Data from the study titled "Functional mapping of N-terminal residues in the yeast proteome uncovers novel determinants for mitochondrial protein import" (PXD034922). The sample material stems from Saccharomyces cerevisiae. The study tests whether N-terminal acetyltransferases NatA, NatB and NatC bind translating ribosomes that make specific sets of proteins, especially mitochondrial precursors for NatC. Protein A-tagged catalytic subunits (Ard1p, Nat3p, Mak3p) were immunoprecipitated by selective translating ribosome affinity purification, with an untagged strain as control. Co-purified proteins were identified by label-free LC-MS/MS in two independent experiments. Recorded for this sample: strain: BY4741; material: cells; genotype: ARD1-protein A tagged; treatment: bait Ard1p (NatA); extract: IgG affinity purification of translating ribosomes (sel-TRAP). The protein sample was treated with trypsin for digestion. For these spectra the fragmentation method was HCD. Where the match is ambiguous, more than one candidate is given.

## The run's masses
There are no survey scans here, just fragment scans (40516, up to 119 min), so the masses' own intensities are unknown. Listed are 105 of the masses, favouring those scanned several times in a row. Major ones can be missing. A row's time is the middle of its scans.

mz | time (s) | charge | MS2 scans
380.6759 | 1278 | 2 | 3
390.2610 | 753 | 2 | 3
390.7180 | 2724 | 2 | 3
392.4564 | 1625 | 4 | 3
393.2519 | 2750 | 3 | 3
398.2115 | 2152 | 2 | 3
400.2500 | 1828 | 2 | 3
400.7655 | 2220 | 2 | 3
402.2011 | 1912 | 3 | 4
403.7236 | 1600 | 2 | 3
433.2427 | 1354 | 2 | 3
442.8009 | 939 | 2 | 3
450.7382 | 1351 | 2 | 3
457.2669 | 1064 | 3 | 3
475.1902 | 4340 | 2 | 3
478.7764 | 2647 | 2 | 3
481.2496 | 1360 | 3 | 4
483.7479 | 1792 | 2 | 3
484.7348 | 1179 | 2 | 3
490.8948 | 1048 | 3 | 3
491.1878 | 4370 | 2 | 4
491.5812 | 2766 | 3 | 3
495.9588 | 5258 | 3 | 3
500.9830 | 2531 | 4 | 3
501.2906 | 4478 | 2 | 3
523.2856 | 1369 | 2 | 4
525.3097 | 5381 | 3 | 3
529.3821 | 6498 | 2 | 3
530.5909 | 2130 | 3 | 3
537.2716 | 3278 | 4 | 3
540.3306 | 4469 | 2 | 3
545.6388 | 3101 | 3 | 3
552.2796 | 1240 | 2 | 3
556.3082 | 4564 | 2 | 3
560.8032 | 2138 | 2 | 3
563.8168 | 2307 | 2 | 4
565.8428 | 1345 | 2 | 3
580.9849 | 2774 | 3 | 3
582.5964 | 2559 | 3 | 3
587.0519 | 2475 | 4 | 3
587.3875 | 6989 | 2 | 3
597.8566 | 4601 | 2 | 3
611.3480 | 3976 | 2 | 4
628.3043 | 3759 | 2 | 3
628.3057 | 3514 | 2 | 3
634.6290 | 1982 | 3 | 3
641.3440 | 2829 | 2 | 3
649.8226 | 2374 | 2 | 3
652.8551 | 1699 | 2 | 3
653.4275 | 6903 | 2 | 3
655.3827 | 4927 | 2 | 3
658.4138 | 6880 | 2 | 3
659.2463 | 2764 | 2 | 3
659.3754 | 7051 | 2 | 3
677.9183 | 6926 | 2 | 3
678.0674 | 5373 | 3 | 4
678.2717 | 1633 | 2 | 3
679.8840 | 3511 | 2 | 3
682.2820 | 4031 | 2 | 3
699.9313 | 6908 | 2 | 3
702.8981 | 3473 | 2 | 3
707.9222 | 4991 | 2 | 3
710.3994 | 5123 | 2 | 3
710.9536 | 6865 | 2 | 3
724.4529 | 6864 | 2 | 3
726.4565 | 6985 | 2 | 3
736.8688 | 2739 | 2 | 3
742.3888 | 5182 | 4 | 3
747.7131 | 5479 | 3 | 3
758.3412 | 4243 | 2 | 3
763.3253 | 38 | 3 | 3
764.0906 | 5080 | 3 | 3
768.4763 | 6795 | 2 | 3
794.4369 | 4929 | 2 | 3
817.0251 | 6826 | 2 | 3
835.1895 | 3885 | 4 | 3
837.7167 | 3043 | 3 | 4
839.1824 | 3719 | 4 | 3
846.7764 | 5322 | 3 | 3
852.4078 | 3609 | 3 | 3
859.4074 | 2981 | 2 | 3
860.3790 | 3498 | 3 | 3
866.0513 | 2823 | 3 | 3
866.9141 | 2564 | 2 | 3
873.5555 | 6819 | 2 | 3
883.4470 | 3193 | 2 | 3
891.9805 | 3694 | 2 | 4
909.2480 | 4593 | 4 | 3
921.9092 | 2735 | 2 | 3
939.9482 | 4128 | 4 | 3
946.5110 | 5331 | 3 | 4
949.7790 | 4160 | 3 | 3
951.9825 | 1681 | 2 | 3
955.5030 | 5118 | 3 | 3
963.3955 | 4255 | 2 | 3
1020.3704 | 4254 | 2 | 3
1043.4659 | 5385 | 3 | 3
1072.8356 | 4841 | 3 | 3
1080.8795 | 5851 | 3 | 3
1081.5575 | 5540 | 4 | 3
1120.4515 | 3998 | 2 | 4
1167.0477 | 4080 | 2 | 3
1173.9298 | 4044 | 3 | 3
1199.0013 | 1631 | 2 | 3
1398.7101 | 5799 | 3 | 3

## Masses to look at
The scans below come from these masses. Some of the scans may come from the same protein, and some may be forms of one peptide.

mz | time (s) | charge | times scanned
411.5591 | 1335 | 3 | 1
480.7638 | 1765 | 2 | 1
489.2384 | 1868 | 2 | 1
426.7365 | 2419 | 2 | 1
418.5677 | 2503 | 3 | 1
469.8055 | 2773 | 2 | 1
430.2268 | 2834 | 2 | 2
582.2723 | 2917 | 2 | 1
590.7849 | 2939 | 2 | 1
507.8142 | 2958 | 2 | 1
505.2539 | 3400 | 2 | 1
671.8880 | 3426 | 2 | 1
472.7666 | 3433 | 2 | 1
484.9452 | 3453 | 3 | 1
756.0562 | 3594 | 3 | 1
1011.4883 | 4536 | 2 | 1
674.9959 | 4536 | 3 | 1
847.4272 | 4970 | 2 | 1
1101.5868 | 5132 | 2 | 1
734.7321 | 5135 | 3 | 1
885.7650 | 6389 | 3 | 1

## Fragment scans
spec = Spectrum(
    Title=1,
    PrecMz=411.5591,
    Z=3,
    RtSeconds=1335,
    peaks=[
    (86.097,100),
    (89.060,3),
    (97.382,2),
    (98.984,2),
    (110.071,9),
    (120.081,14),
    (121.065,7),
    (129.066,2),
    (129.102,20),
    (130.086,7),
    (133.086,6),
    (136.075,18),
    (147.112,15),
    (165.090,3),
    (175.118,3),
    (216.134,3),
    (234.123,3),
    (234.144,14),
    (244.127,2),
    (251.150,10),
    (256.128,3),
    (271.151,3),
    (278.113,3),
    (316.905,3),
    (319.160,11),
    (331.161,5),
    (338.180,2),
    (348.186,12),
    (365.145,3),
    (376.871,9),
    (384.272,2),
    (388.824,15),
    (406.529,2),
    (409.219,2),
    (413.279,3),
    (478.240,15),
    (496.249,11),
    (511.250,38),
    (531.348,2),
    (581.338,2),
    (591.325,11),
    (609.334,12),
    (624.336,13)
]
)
Assignments: Imm-L/I 86.097, Imm-H 110.071, y1-H2O 129.102, y1-NH3 130.086, Imm-Y 136.075, y1 147.112, y2-H2O 216.134, y2 234.144, b2 251.150, y4++ 256.128, int. YN 278.113, y3-NH3 331.161, b3 338.180, y3 348.186, int. YNS 365.145, b4 409.219, b5-H2O 478.240, b5 496.249, y4 511.250, a6 581.338, b6-H2O 591.325, b6 609.334, y5 624.336
Candidate peptides:
* LHSASLIYNSK (prob. 99%)

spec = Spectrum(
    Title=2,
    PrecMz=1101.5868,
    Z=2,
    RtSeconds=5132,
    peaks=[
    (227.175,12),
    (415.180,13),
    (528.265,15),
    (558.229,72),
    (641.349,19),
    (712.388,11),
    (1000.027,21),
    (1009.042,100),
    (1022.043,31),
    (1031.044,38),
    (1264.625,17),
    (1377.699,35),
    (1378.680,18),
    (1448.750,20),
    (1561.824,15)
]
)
Assignments: b2 227.175, int. IDDA 415.180, b6 641.349, y11 1264.625, y12 1377.699, y13 1448.750, y14 1561.824
Candidate peptides:
* LLIDDALALDTETLETLQSK (prob. 90%)

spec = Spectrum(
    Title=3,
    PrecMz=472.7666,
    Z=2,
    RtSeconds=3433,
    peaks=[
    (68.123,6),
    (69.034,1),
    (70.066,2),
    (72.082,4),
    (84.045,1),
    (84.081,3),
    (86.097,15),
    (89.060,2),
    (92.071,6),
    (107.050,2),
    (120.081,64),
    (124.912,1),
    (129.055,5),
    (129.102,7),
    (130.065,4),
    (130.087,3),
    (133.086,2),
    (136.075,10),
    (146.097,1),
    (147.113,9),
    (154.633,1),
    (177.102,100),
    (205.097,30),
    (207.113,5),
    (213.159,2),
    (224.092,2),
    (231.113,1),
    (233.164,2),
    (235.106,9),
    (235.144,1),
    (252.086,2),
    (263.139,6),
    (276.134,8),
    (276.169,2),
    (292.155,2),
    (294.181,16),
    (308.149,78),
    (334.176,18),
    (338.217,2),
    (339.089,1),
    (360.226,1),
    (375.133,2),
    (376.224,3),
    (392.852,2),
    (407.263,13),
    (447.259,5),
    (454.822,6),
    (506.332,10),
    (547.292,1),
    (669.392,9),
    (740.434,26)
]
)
Assignments: Imm-V 72.082, Imm-K-NH3 84.081, Imm-L/I 86.097, Imm-F 120.081, y1-H2O 129.102, y1-NH3 130.087, Imm-Y 136.075, y1 147.113, a2 177.102, b2 205.097, int. AY-CO 207.113, int. VL 213.159, int. AY 235.106, int. YV-CO 235.144, int. YV 263.139, b3 276.134, y2-H2O 276.169, y2 294.181, int. AYV 334.176, int. VLF 360.226, int. YVL 376.224, y3 407.263, int. AYVL 447.259, y4 506.332, y5 669.392, y6 740.434
Candidate peptides:
* GFAYVLFK (prob. 99%)

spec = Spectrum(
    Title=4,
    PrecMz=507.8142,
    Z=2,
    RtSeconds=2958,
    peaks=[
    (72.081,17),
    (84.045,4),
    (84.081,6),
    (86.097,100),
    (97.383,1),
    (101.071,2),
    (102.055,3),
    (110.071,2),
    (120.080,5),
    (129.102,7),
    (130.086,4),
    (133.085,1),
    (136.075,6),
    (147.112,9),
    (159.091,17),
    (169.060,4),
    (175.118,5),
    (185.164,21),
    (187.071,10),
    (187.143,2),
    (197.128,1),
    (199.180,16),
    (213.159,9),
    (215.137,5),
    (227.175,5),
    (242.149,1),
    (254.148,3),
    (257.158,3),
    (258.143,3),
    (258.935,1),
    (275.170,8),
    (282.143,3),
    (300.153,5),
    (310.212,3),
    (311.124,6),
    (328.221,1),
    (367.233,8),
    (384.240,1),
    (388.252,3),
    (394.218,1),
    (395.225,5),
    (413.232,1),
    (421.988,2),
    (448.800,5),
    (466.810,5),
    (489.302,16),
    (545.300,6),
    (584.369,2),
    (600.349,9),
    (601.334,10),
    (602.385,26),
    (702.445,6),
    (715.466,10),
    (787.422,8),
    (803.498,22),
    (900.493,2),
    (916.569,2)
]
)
Assignments: Imm-E-H2O 84.045, Imm-K-NH3 84.081, Imm-L/I 86.097, Imm-Q 101.071, a1 102.055, y1-H2O 129.102, y1-NH3 130.086, y1 147.112, b2-H2O 169.060, b2 187.071, int. LT-CO 187.143, int. LT-H2O 197.128, int. LI-CO 199.180, int. LT 215.137, int. LI 227.175, int. LQ 242.149, y2-H2O 257.158, y2-NH3 258.143, y2 275.170, b3-H2O 282.143, b3 300.153, int. ILT-H2O 310.212, int. ILT 328.221, y3 388.252, b4-H2O 395.225, b4 413.232, y4 489.302, y5-H2O 584.369, y5 602.385, y6 715.466
Candidate peptides:
* EGLILTLQK (prob. 99%)

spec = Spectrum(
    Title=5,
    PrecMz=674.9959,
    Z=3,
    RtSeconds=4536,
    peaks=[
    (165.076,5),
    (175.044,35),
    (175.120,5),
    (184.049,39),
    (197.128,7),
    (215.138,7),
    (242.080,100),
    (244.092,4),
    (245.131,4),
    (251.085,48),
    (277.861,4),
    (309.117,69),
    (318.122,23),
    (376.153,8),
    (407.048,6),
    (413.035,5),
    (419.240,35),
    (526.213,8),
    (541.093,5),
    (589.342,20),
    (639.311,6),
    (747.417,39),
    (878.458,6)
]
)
Assignments: y1 175.120, a2 215.138, y3 419.240, b5-H2O 526.213, y5 589.342, y7 747.417, y8 878.458
Candidate peptides:
* ELEGDLMLQDMGTGIPFR via the M+1 peak (prob. 90%)

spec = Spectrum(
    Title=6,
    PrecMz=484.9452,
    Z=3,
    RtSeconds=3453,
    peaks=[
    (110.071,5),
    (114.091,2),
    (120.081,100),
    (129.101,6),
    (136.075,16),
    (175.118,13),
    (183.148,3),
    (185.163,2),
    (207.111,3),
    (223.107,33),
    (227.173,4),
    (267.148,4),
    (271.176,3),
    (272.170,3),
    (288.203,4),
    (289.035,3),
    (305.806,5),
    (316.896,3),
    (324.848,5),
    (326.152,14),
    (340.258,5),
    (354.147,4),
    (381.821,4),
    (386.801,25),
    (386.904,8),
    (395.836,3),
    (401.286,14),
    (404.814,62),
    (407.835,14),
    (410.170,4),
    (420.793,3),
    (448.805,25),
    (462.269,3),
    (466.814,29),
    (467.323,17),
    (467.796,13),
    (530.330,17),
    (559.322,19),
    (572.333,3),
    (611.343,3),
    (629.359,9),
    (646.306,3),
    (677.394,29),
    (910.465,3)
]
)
Assignments: Imm-F 120.081, y1 175.118, y2-NH3 271.176, y2 288.203, y3 401.286, y4 530.330, b6-H2O 611.343, b6 629.359, y5 677.394
Candidate peptides:
* KVISNSFFELLR (prob. 99%)

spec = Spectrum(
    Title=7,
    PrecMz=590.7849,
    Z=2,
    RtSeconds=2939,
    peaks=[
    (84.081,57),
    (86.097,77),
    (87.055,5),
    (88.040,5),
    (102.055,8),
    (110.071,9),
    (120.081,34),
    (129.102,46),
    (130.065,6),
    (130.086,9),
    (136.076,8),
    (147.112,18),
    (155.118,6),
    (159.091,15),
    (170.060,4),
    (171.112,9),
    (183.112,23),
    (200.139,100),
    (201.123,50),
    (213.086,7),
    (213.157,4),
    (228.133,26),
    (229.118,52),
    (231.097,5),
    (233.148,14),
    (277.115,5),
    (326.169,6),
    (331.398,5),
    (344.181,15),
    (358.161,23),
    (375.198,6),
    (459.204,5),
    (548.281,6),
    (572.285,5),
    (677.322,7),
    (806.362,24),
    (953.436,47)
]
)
Assignments: Imm-K-NH3 84.081, Imm-L/I 86.097, a1 87.055, Imm-E 102.055, Imm-F 120.081, y1-H2O 129.102, y1-NH3 130.086, y1 147.112, Imm-W 159.091, a2 200.139, int. ET-H2O 213.086, b2 228.133, int. ET 231.097, int. FE 277.115, b3 375.198, y4 548.281, y5 677.322, y6 806.362, y7 953.436
Candidate peptides:
* NLFEETNWK (prob. 99%)

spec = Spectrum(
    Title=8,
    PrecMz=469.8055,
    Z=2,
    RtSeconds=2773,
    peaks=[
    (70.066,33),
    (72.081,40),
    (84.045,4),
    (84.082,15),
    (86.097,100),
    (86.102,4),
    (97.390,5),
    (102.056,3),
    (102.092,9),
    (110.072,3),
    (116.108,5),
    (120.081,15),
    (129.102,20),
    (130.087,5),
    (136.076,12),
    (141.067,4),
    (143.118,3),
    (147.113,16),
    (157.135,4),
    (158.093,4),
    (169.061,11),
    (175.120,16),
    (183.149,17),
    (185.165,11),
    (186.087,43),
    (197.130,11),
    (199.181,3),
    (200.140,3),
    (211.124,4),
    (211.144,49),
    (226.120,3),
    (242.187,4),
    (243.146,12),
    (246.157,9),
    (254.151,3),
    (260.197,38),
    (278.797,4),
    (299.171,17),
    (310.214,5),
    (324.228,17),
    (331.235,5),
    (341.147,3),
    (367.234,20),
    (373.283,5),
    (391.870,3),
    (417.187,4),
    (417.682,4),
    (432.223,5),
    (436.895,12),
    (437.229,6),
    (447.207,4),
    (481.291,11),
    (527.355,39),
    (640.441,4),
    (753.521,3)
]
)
Assignments: Imm-P 70.066, Imm-V 72.081, Imm-K-NH3 84.082, Imm-L/I 86.097, y1-H2O 129.102, y1-NH3 130.087, y1 147.113, a2 158.093, b2-NH3 169.061, int. IP-CO 183.149, b2 186.087, int. PV 197.130, y2-H2O 200.140, int. IP 211.144, b3 299.171, int. IPV 310.214, int. LIP 324.228, y3 331.235, y5 527.355, y6 640.441, y7 753.521
Candidate peptides:
* ANLIPVIAK (prob. 98%)

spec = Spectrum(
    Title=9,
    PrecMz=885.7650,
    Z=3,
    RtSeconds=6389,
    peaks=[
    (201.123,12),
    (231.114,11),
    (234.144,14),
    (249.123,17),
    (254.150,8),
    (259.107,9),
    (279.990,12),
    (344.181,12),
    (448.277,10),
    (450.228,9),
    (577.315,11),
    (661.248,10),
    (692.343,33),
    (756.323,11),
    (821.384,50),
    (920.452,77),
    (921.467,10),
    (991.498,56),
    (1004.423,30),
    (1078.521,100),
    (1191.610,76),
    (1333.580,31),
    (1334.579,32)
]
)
Assignments: int. SI 201.123, y2 234.144, a2 249.123, b2-H2O 259.107, int. TLE 344.181, y4 448.277, y5 577.315, b6-H2O 661.248, y6 692.343, y7 821.384, y8 920.452, y9 991.498, b9-H2O 1004.423, y10 1078.521, y11 1191.610, b12-H2O 1333.580, b12-H2O isotope 1334.579
Candidate peptides:
* EFEDGTLETLESIISAVEDETLSK (prob. 90%)

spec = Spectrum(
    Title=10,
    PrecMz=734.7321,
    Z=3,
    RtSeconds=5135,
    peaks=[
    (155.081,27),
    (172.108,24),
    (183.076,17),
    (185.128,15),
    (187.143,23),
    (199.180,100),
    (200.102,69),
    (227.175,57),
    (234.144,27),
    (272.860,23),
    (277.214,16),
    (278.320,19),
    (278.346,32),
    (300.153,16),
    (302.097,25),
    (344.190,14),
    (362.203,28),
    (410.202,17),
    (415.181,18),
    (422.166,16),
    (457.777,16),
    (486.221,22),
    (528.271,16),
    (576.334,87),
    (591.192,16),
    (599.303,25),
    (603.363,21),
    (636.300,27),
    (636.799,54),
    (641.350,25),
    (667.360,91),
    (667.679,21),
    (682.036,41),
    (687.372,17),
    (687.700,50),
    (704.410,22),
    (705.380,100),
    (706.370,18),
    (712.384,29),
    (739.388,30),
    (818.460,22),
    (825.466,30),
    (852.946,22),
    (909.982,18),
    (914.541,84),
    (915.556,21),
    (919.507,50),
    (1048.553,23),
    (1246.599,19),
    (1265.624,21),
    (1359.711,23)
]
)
Assignments: a2 199.180, b2 227.175, y2 234.144, int. DAL 300.153, int. DDA 302.097, y3-H2O 344.190, y3 362.203, int. IDDA 415.181, y5 576.334, b6 641.350, y6-H2O 687.372, y6 705.380, y7 818.460, b8 825.466, y8 919.507, y9 1048.553
Candidate peptides:
* LLIDDALALDTETLETLQSK (prob. 99%)

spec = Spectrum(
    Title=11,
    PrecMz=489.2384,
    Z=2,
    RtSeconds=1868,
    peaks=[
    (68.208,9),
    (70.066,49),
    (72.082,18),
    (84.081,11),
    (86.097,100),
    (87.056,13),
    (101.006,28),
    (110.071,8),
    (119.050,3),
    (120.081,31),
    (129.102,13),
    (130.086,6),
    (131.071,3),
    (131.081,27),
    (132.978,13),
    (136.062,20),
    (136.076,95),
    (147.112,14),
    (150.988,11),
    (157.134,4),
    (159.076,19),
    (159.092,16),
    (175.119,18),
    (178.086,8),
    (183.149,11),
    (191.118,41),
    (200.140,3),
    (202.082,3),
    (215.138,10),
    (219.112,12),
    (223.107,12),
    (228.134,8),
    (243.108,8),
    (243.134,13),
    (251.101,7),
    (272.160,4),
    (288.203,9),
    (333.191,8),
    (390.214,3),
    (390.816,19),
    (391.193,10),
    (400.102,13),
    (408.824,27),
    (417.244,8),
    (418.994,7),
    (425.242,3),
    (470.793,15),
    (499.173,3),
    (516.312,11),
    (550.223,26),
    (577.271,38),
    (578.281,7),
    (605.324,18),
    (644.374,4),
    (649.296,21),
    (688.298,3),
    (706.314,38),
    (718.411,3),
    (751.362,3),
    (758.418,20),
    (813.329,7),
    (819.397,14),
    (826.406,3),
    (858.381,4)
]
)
Assignments: Imm-L/I 86.097, a2 131.081, b2 159.076, Imm-W 159.092, y1 175.119, b3 272.160, y3 391.193, y4 577.271, y5-H2O 688.298, y5 706.314, y6 819.397
Candidate peptides:
* SAIEWSER (prob. 99%)

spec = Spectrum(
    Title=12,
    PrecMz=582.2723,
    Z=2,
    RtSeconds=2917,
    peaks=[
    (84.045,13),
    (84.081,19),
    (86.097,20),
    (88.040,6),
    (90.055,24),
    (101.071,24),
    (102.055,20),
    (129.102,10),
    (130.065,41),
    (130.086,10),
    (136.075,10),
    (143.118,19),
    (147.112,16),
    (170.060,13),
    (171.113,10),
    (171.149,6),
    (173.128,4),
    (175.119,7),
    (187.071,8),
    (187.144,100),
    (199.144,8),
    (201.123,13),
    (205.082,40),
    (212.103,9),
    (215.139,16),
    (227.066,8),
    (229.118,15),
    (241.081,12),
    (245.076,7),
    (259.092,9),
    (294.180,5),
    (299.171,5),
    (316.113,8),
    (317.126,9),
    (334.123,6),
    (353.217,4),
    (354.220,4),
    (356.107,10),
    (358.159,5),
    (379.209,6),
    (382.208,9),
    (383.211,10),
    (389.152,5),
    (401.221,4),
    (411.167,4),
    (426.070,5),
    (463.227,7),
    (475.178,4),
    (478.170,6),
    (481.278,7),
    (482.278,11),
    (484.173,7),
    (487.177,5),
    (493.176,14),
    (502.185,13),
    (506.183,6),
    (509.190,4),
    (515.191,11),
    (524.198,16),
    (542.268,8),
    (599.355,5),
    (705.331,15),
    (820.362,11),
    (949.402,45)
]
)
Assignments: Imm-E-H2O 84.045, Imm-L/I 86.097, Imm-D 88.040, Imm-E 102.055, Imm-Y 136.075, y1 175.119, a2 187.144, b2 215.139, int. IED 358.159, y3 379.209, y4 542.268, y5 705.331, y6 820.362, y7 949.402
Candidate peptides:
* TIEDYYFGR (prob. 99%)

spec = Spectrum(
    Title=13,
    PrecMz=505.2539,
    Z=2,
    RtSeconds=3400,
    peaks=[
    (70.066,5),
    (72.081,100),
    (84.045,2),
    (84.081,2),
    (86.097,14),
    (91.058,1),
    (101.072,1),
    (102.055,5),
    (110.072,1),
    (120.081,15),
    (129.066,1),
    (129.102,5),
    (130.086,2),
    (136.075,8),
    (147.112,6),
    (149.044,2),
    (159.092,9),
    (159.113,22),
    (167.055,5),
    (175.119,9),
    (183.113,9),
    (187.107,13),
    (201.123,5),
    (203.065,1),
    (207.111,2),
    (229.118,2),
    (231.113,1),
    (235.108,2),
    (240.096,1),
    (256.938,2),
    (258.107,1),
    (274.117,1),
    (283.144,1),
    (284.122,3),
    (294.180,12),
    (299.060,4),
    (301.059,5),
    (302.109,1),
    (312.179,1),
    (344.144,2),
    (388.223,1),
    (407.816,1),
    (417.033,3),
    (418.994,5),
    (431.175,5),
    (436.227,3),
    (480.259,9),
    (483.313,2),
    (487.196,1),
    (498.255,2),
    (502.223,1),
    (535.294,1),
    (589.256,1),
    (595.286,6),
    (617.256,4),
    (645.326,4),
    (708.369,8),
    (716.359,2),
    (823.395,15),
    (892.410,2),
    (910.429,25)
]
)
Assignments: Imm-V 72.081, Imm-K-NH3 84.081, Imm-L/I 86.097, Imm-F 120.081, y1-H2O 129.102, y1-NH3 130.086, y1 147.112, Imm-W 159.092, a2 159.113, b2 187.107, int. DL-CO 201.123, int. SD 203.065, int. DL 229.118, b3-H2O 284.122, y2 294.180, int. DLD 344.144, int. SDLD 431.175, y3 480.259, y4 595.286, y5 708.369, y6 823.395, y7-H2O 892.410, y7 910.429
Candidate peptides:
* VSDLDWFK (prob. 99%)

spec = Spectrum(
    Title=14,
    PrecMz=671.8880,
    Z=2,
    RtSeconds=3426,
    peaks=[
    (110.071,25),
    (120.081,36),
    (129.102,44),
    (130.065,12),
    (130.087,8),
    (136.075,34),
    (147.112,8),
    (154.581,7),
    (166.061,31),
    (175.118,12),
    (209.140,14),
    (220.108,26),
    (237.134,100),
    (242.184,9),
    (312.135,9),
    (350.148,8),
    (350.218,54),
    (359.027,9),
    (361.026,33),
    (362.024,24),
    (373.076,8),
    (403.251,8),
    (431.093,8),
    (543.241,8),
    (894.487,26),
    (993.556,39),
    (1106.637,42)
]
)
Assignments: Imm-H 110.071, Imm-F 120.081, y1-H2O 129.102, y1-NH3 130.087, y1 147.112, a2 209.140, b2 237.134, b3 350.218, y8 894.487, y9 993.556, y10 1106.637
Candidate peptides:
* VHLVTLDIFTGK (prob. 90%)

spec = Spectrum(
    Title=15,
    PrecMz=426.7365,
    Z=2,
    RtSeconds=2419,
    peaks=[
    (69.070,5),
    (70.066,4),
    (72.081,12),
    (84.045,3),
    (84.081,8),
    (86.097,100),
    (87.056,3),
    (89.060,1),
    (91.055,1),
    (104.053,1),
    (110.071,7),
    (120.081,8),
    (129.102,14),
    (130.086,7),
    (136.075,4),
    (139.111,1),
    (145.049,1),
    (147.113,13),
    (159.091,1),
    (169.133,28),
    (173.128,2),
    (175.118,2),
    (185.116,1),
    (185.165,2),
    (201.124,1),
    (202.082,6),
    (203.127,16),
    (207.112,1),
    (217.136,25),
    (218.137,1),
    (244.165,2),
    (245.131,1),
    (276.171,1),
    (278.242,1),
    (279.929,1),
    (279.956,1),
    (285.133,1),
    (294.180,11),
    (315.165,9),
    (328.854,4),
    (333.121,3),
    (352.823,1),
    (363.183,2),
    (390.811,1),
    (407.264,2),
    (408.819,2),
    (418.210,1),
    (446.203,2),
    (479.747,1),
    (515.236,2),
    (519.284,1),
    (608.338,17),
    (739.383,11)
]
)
Assignments: Imm-K-NH3 84.081, Imm-L/I 86.097, Imm-N 87.056, Imm-M 104.053, Imm-F 120.081, y1-H2O 129.102, y1-NH3 130.086, y1 147.113, int. SN 202.082, a2 217.136, b2 245.131, y2-H2O 276.171, y2 294.180, int. SNL 315.165, int. MSN 333.121, y3 407.264, a4 418.210, b4 446.203, y5 608.338, y6 739.383
Candidate peptides:
* IMSNLFK (prob. 99%)

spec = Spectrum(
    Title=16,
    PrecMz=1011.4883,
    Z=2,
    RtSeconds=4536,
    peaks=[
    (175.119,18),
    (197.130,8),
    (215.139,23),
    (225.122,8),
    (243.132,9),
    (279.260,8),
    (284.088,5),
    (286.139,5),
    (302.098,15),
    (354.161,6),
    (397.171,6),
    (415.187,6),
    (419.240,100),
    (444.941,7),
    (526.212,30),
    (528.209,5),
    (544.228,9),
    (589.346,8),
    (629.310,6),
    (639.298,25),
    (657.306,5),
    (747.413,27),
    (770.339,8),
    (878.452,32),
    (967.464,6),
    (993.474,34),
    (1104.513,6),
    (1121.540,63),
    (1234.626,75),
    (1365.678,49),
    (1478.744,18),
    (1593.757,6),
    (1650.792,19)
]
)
Assignments: y1 175.119, a2 215.139, b2-H2O 225.122, b2 243.132, int. EGD-H2O 284.088, int. GDL 286.139, int. EGD 302.098, b3-H2O 354.161, y3 419.240, b5-H2O 526.212, b5 544.228, y5 589.346, a6 629.310, b6-H2O 639.298, b6 657.306, y7 747.413, b7-H2O 770.339, y8 878.452, y9 993.474, y10-NH3 1104.513, y10 1121.540, y11 1234.626, y12 1365.678, y13 1478.744, y14 1593.757, y15 1650.792
Candidate peptides:
* ELEGDLMLQDMGTGIPFR (prob. 99%)

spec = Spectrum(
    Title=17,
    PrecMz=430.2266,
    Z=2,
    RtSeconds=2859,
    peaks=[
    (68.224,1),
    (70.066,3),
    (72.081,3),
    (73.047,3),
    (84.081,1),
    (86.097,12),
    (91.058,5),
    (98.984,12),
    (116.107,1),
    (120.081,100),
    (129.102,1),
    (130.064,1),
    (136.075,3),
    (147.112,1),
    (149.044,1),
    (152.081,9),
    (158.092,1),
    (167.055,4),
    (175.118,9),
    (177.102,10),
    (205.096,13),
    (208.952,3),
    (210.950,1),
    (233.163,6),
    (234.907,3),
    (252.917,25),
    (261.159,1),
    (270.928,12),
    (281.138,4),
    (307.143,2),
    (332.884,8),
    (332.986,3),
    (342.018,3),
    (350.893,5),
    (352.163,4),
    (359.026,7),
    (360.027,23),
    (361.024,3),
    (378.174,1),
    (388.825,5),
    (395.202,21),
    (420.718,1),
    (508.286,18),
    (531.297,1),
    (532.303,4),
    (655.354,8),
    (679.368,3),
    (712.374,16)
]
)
Assignments: Imm-L/I 86.097, Imm-F 120.081, Imm-Y 136.075, y1-NH3 158.092, y1 175.118, a2 177.102, b2 205.096, int. FI-CO 233.163, int. FI 261.159, b3 352.163, y3-NH3 378.174, y3 395.202, y4 508.286, y5 655.354, y6 712.374
Candidate peptides:
* FGFIGYR (prob. 99%)

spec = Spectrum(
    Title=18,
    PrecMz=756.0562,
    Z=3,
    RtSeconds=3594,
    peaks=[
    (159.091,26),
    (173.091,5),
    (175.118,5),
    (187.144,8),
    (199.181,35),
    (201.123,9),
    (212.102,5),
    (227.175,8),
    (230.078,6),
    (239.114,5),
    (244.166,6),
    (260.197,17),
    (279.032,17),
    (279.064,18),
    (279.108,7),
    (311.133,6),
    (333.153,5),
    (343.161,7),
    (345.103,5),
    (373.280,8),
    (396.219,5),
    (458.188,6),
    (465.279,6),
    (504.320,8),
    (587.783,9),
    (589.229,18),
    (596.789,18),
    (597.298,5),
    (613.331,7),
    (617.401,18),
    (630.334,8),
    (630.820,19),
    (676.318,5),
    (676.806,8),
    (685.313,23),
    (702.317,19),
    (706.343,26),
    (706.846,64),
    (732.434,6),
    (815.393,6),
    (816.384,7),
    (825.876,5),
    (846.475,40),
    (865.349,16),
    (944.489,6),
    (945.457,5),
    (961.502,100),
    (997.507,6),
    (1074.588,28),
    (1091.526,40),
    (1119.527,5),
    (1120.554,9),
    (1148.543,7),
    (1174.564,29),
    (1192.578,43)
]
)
Assignments: none
Candidate peptides: no peptide assigned

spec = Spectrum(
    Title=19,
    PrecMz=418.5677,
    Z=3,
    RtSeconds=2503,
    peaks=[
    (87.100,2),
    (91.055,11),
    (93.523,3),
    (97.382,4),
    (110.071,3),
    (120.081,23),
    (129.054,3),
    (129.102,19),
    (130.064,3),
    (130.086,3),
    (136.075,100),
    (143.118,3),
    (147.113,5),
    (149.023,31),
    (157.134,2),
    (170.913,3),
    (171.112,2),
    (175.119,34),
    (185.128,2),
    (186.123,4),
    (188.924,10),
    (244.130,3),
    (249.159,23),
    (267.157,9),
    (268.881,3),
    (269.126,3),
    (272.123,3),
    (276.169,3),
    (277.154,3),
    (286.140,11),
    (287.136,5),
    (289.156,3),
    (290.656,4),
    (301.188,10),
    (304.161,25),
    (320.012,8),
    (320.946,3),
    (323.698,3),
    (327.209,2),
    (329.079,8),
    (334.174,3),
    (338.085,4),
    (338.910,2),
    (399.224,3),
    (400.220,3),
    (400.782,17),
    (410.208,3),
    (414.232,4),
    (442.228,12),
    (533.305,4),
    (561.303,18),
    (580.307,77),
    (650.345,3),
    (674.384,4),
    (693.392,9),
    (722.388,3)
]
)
Assignments: Imm-F 120.081, Imm-Y 136.075, int. GI-CO 143.118, int. GI 171.112, y1 175.119, int. KD 244.130, int. IY-CO 249.159, b2 276.169, int. IY 277.154, int. DGI 286.140, y2-NH3 287.136, y4++ 290.656, y2 304.161, int. DGII 399.224, y3-NH3 400.220, int. KDGI 414.232, a5 533.305, b5 561.303, y4 580.307, b6 674.384, y5 693.392
Candidate peptides:
* FKDGIIYLER (prob. 99%)

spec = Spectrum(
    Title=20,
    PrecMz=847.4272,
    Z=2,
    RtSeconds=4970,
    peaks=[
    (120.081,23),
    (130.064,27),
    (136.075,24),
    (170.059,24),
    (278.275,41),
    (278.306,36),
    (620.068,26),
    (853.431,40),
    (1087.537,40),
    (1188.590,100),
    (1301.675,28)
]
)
Assignments: Imm-F 120.081, y7 853.431, y9 1087.537, y10 1188.590, y11 1301.675
Candidate peptides:
* ASSFLTSFFTTLESR (prob. 90%)

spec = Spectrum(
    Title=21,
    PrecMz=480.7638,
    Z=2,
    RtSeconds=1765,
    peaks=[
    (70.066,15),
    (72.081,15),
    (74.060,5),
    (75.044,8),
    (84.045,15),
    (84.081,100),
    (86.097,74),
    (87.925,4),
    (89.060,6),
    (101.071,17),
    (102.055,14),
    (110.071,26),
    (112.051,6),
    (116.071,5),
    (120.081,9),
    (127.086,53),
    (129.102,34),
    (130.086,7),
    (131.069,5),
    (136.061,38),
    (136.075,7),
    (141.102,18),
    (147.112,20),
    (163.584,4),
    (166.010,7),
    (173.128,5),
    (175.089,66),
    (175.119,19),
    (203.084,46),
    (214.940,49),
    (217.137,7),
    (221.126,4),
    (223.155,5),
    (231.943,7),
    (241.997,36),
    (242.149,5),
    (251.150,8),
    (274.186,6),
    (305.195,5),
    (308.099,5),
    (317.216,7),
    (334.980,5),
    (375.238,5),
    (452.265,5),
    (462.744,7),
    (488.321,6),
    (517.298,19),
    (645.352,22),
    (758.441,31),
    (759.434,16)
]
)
Assignments: Imm-E-H2O 84.045, Imm-K-NH3 84.081, Imm-L/I 86.097, Imm-Q 101.071, Imm-E 102.055, y1-H2O 129.102, y1-NH3 130.086, y1 147.112, a2 175.089, b2 203.084, y3 317.216, y5 517.298, y6 645.352, y7 758.441
Candidate peptides:
* AMLQAEGIK (prob. 99%)

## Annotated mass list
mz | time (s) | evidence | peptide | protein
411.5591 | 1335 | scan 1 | LHSASLIYNSK | UTP10
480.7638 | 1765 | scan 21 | AMLQAEGIK | RRP14
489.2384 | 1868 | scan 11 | SAIEWSER | RRP14
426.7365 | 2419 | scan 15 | IMSNLFK | URB1
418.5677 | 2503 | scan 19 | FKDGIIYLER | MRD1
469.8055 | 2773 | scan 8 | ANLIPVIAK | CDC12
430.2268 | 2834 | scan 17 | FGFIGYR | MRD1
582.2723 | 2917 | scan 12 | TIEDYYFGR | SQS1
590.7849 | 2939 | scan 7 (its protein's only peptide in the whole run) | NLFEETNWK | CUS1 (rests on one peptide)
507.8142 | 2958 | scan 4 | EGLILTLQK | URB1
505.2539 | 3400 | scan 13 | VSDLDWFK | MRD1
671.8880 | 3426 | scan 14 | VHLVTLDIFTGK | ANB1
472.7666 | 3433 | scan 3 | GFAYVLFK | MRD1
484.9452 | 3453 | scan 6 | KVISNSFFELLR | URB1
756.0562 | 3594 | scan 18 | unassigned | -
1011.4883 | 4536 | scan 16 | ELEGDLMLQDMGTGIPFR | BUD23
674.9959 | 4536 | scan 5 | ELEGDLMLQDMGTGIPFR via the M+1 peak | BUD23
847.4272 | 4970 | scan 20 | ASSFLTSFFTTLESR | UTP10
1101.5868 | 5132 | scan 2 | LLIDDALALDTETLETLQSK | SQS1
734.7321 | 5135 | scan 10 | LLIDDALALDTETLETLQSK | SQS1
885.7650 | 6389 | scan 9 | EFEDGTLETLESIISAVEDETLSK | URB1

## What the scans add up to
- Scans 1 and 20: 2 peptides of U3 small nucleolar RNA-associated protein 10 (UTP10, P42945). These scans cover residues 28-38 and 508-522 of its 1769 residues.
- Scans 2, 10 and 12: 2 peptides of Protein SQS1 (SQS1, P53866). These scans cover residues 77-85 and 539-558 of its 767 residues.
- Scans 3, 13, 17 and 19: 4 peptides of Multiple RNA-binding domain-containing protein 1 (MRD1, Q06106). These scans cover residues 59-65, 281-288, 387-394 and 592-601 of its 887 residues.
- Scans 4, 6, 9 and 15: 4 peptides of Nucleolar pre-ribosomal-associated protein 1 (URB1, P34241). These scans cover residues 23-46, 219-225, 1173-1184 and 1358-1366 of its 1764 residues.
- Scans 11 and 21: 2 peptides of Ribosomal RNA-processing protein 14 (RRP14, P36080). These scans cover residues 331-339 and 361-368 of its 434 residues.